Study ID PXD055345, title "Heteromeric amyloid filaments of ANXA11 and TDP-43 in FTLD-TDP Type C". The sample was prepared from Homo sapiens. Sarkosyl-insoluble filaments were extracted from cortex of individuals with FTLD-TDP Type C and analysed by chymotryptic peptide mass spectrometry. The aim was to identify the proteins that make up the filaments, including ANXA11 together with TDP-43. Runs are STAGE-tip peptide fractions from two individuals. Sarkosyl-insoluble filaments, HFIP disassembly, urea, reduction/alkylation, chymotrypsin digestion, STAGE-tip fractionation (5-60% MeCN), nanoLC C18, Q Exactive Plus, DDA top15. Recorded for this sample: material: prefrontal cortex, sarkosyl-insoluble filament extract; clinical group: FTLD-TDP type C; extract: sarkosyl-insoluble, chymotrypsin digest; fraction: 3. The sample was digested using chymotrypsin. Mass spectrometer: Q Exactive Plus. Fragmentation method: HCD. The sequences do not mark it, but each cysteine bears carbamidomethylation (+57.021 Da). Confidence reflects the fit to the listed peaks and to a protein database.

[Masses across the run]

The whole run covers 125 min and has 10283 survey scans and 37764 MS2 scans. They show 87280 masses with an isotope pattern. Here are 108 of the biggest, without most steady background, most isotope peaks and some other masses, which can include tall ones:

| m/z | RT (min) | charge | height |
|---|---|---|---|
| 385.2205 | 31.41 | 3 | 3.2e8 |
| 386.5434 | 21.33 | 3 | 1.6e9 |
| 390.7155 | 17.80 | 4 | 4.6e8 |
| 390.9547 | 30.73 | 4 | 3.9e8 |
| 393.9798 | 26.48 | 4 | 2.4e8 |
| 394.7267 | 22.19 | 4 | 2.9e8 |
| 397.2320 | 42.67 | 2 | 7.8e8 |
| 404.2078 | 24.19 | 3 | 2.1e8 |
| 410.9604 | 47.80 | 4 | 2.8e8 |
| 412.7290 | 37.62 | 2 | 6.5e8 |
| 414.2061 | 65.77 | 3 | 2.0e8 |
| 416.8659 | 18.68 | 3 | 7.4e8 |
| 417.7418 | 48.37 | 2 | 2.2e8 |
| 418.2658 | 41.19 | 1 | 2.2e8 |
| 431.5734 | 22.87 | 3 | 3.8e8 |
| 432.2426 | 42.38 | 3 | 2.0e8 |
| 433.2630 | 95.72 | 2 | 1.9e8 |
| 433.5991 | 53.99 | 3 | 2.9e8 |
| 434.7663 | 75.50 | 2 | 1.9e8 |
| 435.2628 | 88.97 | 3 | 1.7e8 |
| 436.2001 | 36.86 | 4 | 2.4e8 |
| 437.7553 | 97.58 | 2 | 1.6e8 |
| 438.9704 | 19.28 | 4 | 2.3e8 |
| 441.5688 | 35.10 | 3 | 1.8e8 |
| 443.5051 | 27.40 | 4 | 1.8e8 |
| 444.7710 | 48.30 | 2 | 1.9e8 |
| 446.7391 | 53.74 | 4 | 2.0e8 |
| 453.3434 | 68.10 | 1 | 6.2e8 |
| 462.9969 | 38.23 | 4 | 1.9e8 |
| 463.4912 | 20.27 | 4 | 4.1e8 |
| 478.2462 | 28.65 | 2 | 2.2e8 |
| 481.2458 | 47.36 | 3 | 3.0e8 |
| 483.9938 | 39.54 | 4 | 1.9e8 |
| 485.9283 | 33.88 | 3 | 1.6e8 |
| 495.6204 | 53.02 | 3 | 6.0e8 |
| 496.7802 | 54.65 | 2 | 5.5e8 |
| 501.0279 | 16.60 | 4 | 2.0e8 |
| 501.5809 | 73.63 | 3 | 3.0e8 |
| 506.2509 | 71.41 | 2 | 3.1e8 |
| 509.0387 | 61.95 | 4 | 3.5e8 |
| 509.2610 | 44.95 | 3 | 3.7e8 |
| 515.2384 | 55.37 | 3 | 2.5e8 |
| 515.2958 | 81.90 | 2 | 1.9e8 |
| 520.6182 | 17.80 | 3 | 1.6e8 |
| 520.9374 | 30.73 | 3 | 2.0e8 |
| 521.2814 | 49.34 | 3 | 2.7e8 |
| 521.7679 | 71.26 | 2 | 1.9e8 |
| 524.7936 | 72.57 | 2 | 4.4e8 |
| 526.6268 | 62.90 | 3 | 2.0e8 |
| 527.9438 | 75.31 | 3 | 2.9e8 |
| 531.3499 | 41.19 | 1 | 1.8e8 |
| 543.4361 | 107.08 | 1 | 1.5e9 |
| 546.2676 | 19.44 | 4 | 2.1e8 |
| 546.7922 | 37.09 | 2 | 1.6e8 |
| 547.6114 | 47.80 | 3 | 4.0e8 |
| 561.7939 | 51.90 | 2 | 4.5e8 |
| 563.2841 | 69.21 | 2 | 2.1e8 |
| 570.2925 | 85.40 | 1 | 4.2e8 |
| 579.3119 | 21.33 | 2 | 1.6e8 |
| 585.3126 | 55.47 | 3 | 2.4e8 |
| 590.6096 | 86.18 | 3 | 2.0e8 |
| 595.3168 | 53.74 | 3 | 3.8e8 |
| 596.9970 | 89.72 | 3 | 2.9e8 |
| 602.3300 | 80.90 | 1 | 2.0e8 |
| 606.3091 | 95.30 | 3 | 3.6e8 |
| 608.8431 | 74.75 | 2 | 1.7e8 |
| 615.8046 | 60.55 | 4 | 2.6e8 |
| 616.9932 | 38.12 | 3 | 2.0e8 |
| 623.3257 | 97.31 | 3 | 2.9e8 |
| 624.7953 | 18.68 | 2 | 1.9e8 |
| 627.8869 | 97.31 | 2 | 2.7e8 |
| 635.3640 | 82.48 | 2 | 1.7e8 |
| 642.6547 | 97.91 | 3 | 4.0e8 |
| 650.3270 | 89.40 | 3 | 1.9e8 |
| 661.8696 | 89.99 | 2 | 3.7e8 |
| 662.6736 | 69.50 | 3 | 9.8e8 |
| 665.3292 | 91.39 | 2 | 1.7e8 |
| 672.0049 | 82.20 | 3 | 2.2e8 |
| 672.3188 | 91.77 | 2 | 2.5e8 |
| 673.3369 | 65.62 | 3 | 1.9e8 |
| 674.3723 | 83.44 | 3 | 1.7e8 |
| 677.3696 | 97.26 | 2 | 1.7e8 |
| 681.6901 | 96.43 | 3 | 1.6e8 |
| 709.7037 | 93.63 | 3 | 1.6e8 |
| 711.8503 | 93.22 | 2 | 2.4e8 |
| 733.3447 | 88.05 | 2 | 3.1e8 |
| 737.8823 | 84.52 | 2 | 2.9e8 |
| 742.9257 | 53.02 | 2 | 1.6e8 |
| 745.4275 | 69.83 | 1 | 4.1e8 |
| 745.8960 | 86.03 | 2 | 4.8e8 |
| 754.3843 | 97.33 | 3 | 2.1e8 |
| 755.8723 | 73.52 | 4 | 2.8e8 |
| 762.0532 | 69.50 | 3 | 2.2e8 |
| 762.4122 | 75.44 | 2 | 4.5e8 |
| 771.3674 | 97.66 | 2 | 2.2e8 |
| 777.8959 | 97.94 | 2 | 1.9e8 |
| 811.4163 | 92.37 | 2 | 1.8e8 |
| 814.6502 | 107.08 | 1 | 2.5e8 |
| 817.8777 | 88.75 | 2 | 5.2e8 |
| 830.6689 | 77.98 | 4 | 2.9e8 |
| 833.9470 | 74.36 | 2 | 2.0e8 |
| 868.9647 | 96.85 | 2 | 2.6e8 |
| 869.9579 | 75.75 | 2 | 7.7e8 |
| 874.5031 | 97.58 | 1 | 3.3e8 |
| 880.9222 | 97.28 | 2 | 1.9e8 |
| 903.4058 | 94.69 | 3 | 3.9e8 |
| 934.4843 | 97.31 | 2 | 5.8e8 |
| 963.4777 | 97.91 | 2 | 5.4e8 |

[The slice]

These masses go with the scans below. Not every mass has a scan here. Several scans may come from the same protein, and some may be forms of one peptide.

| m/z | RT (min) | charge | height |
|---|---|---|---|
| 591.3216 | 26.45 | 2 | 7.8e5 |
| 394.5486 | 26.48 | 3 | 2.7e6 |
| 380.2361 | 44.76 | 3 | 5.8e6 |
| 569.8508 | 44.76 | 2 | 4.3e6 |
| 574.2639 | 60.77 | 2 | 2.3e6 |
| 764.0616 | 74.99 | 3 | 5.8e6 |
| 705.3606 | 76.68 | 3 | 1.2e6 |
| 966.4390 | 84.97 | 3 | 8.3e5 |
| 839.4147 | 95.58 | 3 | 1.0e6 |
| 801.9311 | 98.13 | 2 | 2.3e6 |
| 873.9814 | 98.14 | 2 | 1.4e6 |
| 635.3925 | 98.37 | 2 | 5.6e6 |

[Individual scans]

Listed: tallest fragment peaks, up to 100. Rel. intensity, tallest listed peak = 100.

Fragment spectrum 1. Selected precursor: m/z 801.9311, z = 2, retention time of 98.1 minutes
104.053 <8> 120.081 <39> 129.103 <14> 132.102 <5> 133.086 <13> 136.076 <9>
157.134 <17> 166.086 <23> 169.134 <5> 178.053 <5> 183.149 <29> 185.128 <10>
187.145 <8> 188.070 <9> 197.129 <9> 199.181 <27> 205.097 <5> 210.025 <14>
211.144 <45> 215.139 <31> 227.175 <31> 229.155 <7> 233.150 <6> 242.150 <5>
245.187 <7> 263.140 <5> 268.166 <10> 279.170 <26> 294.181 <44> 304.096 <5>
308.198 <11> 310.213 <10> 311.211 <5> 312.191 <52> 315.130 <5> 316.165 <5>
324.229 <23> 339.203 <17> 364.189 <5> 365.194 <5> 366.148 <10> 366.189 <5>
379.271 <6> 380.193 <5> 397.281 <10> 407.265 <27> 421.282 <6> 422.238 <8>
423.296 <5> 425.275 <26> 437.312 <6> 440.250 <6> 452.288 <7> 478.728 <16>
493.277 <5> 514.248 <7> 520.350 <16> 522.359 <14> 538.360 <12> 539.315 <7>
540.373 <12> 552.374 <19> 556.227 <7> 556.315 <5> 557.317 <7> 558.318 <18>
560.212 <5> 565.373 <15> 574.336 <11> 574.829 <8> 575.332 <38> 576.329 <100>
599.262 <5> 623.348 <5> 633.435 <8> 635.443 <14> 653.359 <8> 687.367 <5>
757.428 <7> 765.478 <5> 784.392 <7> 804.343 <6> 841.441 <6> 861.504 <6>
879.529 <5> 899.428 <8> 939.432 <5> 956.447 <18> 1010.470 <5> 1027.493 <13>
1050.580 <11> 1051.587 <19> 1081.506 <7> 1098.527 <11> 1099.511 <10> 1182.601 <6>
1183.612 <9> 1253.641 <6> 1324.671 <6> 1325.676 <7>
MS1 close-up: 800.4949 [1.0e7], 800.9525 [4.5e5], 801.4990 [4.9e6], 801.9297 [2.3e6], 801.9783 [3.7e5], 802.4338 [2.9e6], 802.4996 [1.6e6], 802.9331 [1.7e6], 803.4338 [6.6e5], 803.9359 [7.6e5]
Likeliest peptide: ILPIGATVNMDGAAIF (confident, 98%)
Ion assignments: 166.086 (y1), 279.170 (y2), 227.175 (b2), 324.229 (b3), 437.312 (b4), 565.373 (b6), 765.478 (b8), 879.529 (b9), 1182.601 (b12), 1253.641 (b13), 1324.671 (b14), 861.504 (b9-H2O), 199.181 (a2), 104.053 (Imm-M), 120.081 (Imm-F), 1183.612 (b12 isotope), 1325.676 (b14 isotope)

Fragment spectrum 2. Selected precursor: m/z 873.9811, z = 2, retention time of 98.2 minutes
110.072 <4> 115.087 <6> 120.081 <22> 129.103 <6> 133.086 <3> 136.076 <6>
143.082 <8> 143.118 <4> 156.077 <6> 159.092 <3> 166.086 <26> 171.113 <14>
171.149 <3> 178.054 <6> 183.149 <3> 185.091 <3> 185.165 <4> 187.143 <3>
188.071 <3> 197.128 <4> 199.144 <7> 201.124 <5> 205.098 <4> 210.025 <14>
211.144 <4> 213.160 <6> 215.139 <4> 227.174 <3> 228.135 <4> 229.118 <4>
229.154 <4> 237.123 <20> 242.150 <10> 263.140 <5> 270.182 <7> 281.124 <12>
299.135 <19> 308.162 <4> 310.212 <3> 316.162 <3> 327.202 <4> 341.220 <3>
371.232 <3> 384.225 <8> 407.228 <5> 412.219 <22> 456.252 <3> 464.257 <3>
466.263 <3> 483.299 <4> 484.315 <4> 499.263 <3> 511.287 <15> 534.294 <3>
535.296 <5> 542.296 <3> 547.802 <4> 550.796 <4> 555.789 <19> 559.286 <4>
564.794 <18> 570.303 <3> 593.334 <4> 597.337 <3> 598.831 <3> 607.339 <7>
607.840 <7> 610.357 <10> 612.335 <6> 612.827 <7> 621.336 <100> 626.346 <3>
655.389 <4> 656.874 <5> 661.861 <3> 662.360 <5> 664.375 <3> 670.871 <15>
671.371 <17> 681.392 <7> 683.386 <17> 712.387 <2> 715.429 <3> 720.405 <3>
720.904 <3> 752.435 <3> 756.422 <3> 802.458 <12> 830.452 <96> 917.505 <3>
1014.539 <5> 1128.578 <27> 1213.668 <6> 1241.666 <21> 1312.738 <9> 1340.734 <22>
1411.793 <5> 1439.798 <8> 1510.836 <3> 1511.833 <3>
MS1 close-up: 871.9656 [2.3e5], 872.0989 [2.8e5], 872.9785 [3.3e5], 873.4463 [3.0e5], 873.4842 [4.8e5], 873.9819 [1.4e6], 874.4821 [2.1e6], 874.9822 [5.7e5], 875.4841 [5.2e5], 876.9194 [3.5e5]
Likeliest peptide: DLARNLFPSNLVVAAF (confident, 99%)
Ion assignments: 166.086 (y1), 237.123 (y2), 308.162 (y3), 407.228 (y4), 917.505 (y9), 229.118 (b2), 456.252 (b4), 570.303 (b5), 683.386 (b6), 830.452 (b7), 464.257 (b8²⁺), 1014.539 (b9), 1128.578 (b10), 564.794 (b10²⁺), 1241.666 (b11), 621.336 (b11²⁺), 1340.734 (b12), 670.871 (b12²⁺), 1439.798 (b13), 720.405 (b13²⁺), 1510.836 (b14), 499.263 (b9-NH3²⁺), 555.789 (b10-H2O²⁺), 612.335 (b11-H2O²⁺), 612.827 (b11-NH3²⁺), 661.861 (b12-H2O²⁺), 662.360 (b12-NH3²⁺), 201.124 (a2), 655.389 (a6), 802.458 (a7), 1213.668 (a11), 1312.738 (a12), 115.087 (int AA-CO), 143.082 (int AA), 143.118 (int VA-CO), 171.113 (int VA), 171.149 (int VV-CO), 185.091 (int PS), 185.165 (int LV-CO), 199.144 (int VV), 213.160 (int LV), 228.135 (int NL), 242.150 (int VAA), 270.182 (int VVA), 281.124 (int PSN-H2O), 299.135 (int PSN), 327.202 (int NLV), 341.220 (int VVAA), 412.219 (int PSNL), 511.287 (int PSNLV), 610.357 (int PSNLVV), 120.081 (Imm-F), 671.371 (b12²⁺ isotope), 720.904 (b13²⁺ isotope), 1511.833 (b14 isotope)

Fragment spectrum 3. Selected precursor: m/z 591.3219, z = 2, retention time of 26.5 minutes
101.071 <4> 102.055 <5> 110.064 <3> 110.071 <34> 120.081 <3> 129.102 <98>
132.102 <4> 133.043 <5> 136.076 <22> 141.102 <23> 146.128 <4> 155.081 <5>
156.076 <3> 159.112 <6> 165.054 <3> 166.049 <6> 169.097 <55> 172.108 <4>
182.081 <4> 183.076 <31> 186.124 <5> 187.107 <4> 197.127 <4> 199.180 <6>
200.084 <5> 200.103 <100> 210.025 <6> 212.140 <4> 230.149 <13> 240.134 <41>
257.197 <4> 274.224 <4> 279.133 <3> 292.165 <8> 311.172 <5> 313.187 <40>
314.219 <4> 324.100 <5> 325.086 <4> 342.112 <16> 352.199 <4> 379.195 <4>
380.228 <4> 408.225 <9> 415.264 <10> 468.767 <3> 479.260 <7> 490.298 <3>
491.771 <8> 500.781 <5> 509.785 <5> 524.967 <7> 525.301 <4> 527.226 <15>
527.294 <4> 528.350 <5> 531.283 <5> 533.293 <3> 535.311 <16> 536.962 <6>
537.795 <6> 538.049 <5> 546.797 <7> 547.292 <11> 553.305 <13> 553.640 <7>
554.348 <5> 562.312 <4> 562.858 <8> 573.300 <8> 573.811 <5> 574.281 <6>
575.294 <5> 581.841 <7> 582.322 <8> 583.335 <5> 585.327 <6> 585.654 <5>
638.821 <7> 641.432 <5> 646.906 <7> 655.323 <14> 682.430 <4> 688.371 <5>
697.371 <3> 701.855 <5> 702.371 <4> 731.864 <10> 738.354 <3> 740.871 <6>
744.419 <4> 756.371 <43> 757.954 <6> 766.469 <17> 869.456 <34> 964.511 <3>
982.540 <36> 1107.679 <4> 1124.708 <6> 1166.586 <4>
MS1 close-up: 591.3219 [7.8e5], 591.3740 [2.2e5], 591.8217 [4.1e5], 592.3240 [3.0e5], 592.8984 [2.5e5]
Likeliest peptide: AQLITKGKCY (confident, 99%)
Ion assignments: 182.081 (y1), 342.112 (y2), 527.226 (y4), 655.323 (y5), 756.371 (y6), 869.456 (y7), 982.540 (y8), 491.771 (y8²⁺), 200.103 (b2), 313.187 (b3), 500.781 (b9²⁺), 324.100 (y2-H2O), 738.354 (y6-H2O), 546.797 (y9-H2O²⁺), 547.292 (y9-NH3²⁺), 183.076 (b2-NH3), 172.108 (a2), 582.322 (p-H2O²⁺), 314.219 (int KGK), 415.264 (int TKGK), 101.071 (Imm-Q), 133.043 (Imm-C(cam)), 136.076 (Imm-Y)

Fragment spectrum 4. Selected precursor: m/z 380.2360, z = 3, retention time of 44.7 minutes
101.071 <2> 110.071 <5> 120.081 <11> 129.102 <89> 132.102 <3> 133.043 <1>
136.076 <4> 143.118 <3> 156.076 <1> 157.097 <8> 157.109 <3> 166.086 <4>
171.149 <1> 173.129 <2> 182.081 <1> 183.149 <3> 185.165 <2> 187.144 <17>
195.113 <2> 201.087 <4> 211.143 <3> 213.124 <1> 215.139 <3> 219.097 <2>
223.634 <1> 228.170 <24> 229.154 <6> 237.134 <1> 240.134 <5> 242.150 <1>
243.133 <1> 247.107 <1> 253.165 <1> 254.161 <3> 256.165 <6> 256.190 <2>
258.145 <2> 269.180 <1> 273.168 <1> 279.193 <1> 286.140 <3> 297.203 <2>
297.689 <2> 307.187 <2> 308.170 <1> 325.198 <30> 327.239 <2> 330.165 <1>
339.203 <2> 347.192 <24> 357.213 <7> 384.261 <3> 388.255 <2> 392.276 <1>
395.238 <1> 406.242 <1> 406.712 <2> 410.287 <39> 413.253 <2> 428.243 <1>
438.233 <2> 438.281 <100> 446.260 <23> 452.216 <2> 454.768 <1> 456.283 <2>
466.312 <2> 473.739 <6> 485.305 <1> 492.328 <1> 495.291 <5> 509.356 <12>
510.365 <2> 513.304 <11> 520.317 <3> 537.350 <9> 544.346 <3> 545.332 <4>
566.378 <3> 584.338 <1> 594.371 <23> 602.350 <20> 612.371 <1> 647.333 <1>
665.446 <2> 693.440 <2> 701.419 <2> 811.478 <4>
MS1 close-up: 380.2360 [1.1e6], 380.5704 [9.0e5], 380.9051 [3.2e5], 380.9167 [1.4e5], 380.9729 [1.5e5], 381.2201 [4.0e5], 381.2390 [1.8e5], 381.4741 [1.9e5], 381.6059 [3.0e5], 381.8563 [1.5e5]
Likeliest peptide: RPALVGVVKEA (confident, 99%)
Ion assignments: 219.097 (y2), 347.192 (y3), 446.260 (y4), 223.634 (y4²⁺), 545.332 (y5), 273.168 (y5²⁺), 602.350 (y6), 701.419 (y7), 254.161 (b2), 325.198 (b3), 438.281 (b4), 537.350 (b5), 269.180 (b5²⁺), 594.371 (b6), 297.689 (b6²⁺), 693.440 (b7), 201.087 (y2-H2O), 330.165 (y3-NH3), 584.338 (y6-H2O), 237.134 (b2-NH3), 307.187 (b3-H2O), 308.170 (b3-NH3), 297.203 (a3), 410.287 (a4), 509.356 (a5), 566.378 (a6), 665.446 (a7), 129.102 (int VG-CO), 157.097 (int VG), 228.170 (int VK), 240.134 (int KE-H2O), 256.165 (int VGV), 258.145 (int KE), 327.239 (int VVK), 339.203 (int VKE-H2O), 357.213 (int VKE), 384.261 (int GVVK), 456.283 (int VVKE)

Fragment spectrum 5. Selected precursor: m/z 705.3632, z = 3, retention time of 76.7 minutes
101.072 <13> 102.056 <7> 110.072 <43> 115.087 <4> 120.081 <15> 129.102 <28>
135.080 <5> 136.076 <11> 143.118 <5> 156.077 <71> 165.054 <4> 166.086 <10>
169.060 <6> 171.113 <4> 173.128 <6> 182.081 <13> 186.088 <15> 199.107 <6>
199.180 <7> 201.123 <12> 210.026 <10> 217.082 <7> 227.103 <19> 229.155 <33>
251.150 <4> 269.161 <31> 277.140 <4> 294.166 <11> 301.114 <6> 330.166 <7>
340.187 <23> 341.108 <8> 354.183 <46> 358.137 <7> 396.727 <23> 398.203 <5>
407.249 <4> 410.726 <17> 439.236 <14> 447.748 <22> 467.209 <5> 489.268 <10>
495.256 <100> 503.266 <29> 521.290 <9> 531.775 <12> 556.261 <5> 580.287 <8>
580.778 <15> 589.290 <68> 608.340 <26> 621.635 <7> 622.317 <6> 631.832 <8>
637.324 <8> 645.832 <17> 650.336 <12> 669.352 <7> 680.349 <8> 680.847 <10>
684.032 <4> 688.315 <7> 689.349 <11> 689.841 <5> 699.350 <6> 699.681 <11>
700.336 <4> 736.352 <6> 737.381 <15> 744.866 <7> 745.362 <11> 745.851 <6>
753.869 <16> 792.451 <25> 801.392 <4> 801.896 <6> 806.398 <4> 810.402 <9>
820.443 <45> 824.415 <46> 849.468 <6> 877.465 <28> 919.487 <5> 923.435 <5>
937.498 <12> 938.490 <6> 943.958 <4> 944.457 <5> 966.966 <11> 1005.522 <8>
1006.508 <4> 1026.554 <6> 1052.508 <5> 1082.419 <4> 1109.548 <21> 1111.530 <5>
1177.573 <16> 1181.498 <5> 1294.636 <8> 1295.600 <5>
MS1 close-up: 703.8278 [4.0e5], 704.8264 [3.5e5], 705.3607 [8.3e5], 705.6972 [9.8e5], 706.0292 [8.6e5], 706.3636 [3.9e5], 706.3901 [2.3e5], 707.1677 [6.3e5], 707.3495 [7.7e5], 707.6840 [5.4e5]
Likeliest peptide: HRINEGIGQGDLSELPELH (fairly confident, 90%)
Ion assignments: 156.077 (y1), 269.161 (y2), 398.203 (y3), 495.256 (y4), 608.340 (y5), 737.381 (y6), 824.415 (y7), 937.498 (y8), 1109.548 (y10), 1294.636 (y12), 294.166 (b2), 407.249 (b3), 521.290 (b4), 650.336 (b5), 354.183 (b6²⁺), 820.443 (b7), 410.726 (b7²⁺), 877.465 (b8), 439.236 (b8²⁺), 1005.522 (b9), 503.266 (b9²⁺), 531.775 (b10²⁺), 1177.573 (b11), 589.290 (b11²⁺), 645.832 (b12²⁺), 689.349 (b13²⁺), 753.869 (b14²⁺), 251.150 (y2-H2O), 806.398 (y7-H2O), 919.487 (y8-H2O), 277.140 (b2-NH3), 580.287 (b11-H2O²⁺), 580.778 (b11-NH3²⁺), 637.324 (b12-NH3²⁺), 680.349 (b13-H2O²⁺), 744.866 (b14-H2O²⁺), 745.362 (b14-NH3²⁺), 801.896 (b15-NH3²⁺), 792.451 (a7), 849.468 (a8), 699.350 (p-H2O³⁺), 699.681 (p-NH3³⁺), 143.118 (int GI-CO), 171.113 (int GI), 173.128 (int LS-CO), 186.088 (int GQ), 199.107 (int PE-CO), 201.123 (int LS), 217.082 (int SE), 227.103 (int PE), 301.114 (int NEG), 330.166 (int LSE), 340.187 (int ELP), 358.137 (int GQGD), 101.072 (Imm-Q), 102.056 (Imm-E), 110.072 (Imm-H), 680.847 (b13-H2O²⁺ isotope)

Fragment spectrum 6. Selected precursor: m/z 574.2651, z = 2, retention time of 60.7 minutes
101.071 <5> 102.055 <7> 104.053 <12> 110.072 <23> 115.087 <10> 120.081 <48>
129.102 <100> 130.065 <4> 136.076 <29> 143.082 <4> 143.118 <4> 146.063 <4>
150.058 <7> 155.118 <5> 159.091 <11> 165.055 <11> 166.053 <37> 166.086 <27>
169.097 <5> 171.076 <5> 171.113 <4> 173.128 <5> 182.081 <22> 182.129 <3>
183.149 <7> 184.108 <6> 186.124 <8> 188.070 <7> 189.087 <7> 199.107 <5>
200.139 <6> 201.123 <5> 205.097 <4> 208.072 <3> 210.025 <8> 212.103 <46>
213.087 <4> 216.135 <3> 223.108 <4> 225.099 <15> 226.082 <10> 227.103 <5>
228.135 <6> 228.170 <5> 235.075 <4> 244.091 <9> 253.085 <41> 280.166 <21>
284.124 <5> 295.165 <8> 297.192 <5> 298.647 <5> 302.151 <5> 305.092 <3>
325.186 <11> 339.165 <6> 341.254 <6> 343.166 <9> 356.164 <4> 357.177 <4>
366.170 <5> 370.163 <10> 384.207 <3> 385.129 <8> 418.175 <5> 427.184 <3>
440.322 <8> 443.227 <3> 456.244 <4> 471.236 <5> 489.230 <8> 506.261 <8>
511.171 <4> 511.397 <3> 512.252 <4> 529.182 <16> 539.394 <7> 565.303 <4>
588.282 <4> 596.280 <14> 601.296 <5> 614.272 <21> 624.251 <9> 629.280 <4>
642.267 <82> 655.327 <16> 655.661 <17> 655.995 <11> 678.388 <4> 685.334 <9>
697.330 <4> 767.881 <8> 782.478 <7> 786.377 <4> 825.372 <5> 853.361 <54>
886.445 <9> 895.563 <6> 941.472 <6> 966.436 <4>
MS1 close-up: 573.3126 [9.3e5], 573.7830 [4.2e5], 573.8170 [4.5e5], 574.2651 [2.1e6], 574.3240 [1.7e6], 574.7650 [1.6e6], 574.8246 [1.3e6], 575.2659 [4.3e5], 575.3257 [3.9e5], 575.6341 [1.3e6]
Likeliest peptide: SHCSGLPNIY (confident, 99%)
Ion assignments: 182.081 (y1), 295.165 (y2), 506.261 (y4), 225.099 (b2), 385.129 (b3), 529.182 (b5), 642.267 (b6), 370.163 (b7²⁺), 853.361 (b8), 427.184 (b8²⁺), 489.230 (y4-NH3), 511.171 (b5-H2O), 624.251 (b6-H2O), 418.175 (b8-H2O²⁺), 614.272 (a6), 825.372 (a8), 305.092 (int CSG), 325.186 (int LPN), 110.072 (Imm-H), 136.076 (Imm-Y)

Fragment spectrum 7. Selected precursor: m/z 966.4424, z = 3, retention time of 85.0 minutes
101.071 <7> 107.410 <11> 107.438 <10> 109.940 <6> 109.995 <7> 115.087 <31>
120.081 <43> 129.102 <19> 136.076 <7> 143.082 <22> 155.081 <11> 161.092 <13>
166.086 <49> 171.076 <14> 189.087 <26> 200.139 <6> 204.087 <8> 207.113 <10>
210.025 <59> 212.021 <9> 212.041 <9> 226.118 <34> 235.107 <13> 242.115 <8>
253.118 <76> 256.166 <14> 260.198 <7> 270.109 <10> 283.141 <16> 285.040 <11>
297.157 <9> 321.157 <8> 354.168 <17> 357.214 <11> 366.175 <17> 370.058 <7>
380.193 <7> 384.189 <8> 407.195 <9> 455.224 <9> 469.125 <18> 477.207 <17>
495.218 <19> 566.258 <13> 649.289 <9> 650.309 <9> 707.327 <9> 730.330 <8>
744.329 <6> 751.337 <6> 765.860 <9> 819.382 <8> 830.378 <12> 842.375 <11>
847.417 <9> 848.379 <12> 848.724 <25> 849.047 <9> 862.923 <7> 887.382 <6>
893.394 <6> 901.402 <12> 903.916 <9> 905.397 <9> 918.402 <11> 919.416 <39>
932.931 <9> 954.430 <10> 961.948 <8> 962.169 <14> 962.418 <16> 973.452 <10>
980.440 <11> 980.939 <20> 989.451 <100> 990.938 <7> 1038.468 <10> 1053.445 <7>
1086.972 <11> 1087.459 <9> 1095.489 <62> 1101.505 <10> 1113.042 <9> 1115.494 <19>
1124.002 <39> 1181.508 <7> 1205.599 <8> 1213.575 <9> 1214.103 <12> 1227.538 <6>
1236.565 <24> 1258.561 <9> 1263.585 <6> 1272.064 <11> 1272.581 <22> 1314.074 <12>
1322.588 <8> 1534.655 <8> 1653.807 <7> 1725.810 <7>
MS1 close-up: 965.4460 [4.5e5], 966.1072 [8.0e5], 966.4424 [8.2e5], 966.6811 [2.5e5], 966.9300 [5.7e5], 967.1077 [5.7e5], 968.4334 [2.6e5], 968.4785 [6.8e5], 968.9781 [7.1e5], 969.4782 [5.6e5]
Likeliest peptide: AALTDEESRKNWEEFGNPDGPQATSF picked at isotope +1 (confident, 99%)
Ion assignments: 166.086 (y1), 253.118 (y2), 354.168 (y3), 650.309 (y6), 707.327 (y7), 919.416 (y9), 962.418 (y17²⁺), 143.082 (b2), 256.166 (b3), 357.214 (b4), 730.330 (b7), 973.452 (b9), 765.860 (b13²⁺), 830.378 (b14²⁺), 903.916 (b15²⁺), 989.451 (b17²⁺), 1095.489 (b19²⁺), 1124.002 (b20²⁺), 1236.565 (b22²⁺), 1272.064 (b23²⁺), 1322.588 (b24²⁺), 235.107 (y2-H2O), 407.195 (y4-H2O), 901.402 (y9-H2O), 980.440 (b17-H2O²⁺), 980.939 (b17-NH3²⁺), 1086.972 (b19-NH3²⁺), 1115.494 (b20-NH3²⁺), 1227.538 (b22-H2O²⁺), 1263.585 (b23-NH3²⁺), 1314.074 (b24-NH3²⁺), 115.087 (a2), 155.081 (int GP), 161.092 (int TS-CO), 171.076 (int TS-H2O), 189.087 (int TS), 226.118 (int PQ), 270.109 (int PDG), 283.141 (int GPQ), 297.157 (int PQA), 495.218 (int PDGPQ), 566.258 (int PDGPQA), 101.071 (Imm-Q), 120.081 (Imm-F)

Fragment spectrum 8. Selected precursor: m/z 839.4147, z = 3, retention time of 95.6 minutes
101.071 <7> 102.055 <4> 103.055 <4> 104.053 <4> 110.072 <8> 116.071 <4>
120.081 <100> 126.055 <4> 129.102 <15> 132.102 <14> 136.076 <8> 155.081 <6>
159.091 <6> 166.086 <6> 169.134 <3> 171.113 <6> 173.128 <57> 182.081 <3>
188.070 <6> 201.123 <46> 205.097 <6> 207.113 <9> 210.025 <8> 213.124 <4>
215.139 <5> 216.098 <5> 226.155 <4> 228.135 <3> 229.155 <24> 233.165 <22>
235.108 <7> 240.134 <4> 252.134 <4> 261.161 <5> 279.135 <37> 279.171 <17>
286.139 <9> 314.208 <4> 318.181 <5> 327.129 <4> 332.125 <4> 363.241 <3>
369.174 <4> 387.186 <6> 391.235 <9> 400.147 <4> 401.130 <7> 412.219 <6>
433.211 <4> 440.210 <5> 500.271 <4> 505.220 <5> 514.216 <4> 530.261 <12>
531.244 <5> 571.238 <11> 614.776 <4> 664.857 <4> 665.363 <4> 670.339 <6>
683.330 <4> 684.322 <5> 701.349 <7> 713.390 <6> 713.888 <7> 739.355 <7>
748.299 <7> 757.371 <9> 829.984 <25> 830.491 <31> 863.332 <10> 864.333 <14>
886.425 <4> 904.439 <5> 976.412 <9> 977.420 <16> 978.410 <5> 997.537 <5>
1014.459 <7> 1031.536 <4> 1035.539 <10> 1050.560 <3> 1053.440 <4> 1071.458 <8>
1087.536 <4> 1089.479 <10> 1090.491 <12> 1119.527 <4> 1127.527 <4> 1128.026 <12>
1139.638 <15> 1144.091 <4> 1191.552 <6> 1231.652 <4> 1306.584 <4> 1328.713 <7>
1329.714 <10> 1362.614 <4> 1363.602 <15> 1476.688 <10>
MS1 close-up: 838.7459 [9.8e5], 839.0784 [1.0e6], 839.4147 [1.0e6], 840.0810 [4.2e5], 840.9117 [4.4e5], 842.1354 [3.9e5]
Likeliest peptide: QSSDLGLEDSGPPPVPKETVDSFL picked at isotope +2 (fairly confident, 90%)
Ion assignments: 132.102 (y1), 279.171 (y2), 1035.539 (y9), 1231.652 (y11), 1328.713 (y12), 664.857 (y12²⁺), 713.390 (y13²⁺), 216.098 (b2), 531.244 (b5), 701.349 (b7), 1089.479 (b11), 261.161 (y2-H2O), 400.147 (b4-H2O), 401.130 (b4-NH3), 514.216 (b5-NH3), 571.238 (b6-NH3), 683.330 (b7-H2O), 684.322 (b7-NH3), 1071.458 (b11-H2O), 1362.614 (b14-H2O), 1363.602 (b14-NH3), 101.071 (a1), 252.134 (int GPP), 286.139 (int DLG), 391.235 (int PPPV), 670.339 (int PKETVD), 102.055 (Imm-E), 120.081 (Imm-F), 665.363 (y12²⁺ isotope), 713.888 (y13²⁺ isotope), 1090.491 (b11 isotope), 1329.714 (y12 isotope)

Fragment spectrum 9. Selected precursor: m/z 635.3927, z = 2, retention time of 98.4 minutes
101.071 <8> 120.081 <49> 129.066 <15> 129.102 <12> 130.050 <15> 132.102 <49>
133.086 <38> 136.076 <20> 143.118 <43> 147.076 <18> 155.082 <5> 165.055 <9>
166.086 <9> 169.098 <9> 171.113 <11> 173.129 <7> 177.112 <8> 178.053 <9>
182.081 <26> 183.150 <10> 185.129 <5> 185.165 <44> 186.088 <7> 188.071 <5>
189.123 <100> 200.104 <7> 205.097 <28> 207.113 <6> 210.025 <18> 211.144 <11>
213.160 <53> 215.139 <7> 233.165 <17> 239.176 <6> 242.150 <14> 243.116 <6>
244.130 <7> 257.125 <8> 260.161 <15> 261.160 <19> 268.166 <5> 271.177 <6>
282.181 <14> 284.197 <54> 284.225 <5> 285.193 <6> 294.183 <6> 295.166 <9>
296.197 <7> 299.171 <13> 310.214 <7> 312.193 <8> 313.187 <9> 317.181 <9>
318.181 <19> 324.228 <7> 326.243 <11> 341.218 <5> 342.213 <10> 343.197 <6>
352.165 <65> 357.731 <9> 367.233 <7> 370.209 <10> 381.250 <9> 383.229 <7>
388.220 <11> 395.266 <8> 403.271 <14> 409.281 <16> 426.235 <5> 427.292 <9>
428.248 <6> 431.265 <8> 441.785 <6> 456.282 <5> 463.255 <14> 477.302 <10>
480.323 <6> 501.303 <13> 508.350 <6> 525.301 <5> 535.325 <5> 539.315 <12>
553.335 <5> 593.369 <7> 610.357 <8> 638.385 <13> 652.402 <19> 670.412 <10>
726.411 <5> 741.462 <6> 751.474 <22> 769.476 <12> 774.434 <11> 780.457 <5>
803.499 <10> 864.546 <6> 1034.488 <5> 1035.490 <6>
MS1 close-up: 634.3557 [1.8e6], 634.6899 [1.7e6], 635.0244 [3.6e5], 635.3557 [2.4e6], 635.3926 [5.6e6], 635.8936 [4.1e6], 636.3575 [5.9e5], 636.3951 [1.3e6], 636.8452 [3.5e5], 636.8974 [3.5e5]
Likeliest peptide: VLLTVSGVLAGAGL (confident, 99%)
Ion assignments: 132.102 (y1), 189.123 (y2), 260.161 (y3), 317.181 (y4), 388.220 (y5), 501.303 (y6), 213.160 (b2), 326.243 (b3), 427.292 (b4), 670.412 (b7), 769.476 (b8), 171.113 (y2-H2O), 242.150 (y3-H2O), 299.171 (y4-H2O), 726.411 (y9-H2O), 409.281 (b4-H2O), 508.350 (b5-H2O), 652.402 (b7-H2O), 751.474 (b8-H2O), 185.165 (a2), 186.088 (int GAG), 200.104 (int AGA), 244.130 (int VSG), 257.125 (int AGAG), 284.197 (int VLA), 313.187 (int LAGA), 341.218 (int GVLA), 343.197 (int VSGV)

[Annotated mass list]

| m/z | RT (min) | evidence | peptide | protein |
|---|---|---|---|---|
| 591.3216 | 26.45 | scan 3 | AQLITKGKCY | ACOX1 |
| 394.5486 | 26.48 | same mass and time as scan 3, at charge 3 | AQLITKGKCY | ACOX1 |
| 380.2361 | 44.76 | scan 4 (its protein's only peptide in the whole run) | RPALVGVVKEA | GRPEL1 (rests on one peptide) |
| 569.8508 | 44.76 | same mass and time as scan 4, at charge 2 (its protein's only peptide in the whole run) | RPALVGVVKEA | GRPEL1 (rests on one peptide) |
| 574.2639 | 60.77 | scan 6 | SHCSGLPNIY | ACOX1 |
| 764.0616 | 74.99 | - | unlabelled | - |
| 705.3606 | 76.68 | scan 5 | HRINEGIGQGDLSELPELH | ACOX1 |
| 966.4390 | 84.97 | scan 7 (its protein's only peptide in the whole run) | AALTDEESRKNWEEFGNPDGPQATSF picked at isotope +1 | SEC63 (rests on one peptide) |
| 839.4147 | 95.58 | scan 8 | QSSDLGLEDSGPPPVPKETVDSFL picked at isotope +2 | SLC1A4 |
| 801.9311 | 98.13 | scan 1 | ILPIGATVNMDGAAIF | SLC1A4 (or a close relative) |
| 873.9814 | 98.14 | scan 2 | DLARNLFPSNLVVAAF | SLC1A4 |
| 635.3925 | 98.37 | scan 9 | VLLTVSGVLAGAGL | SLC1A4 |

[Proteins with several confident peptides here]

- Scans 1, 2, 8 and 9: 4 peptides of Neutral amino acid transporter A (SLC1A4, P43007). These scans cover residues 45-58, 149-188 and 370-385 of its 532 residues. 1 of the peptides could also come from a close relative.
- Scans 3, 5 and 6: 3 peptides of Peroxisomal acyl-coenzyme A oxidase 1 (ACOX1, Q15067). These scans cover residues 191-200, 353-371 and 402-411 of its 660 residues.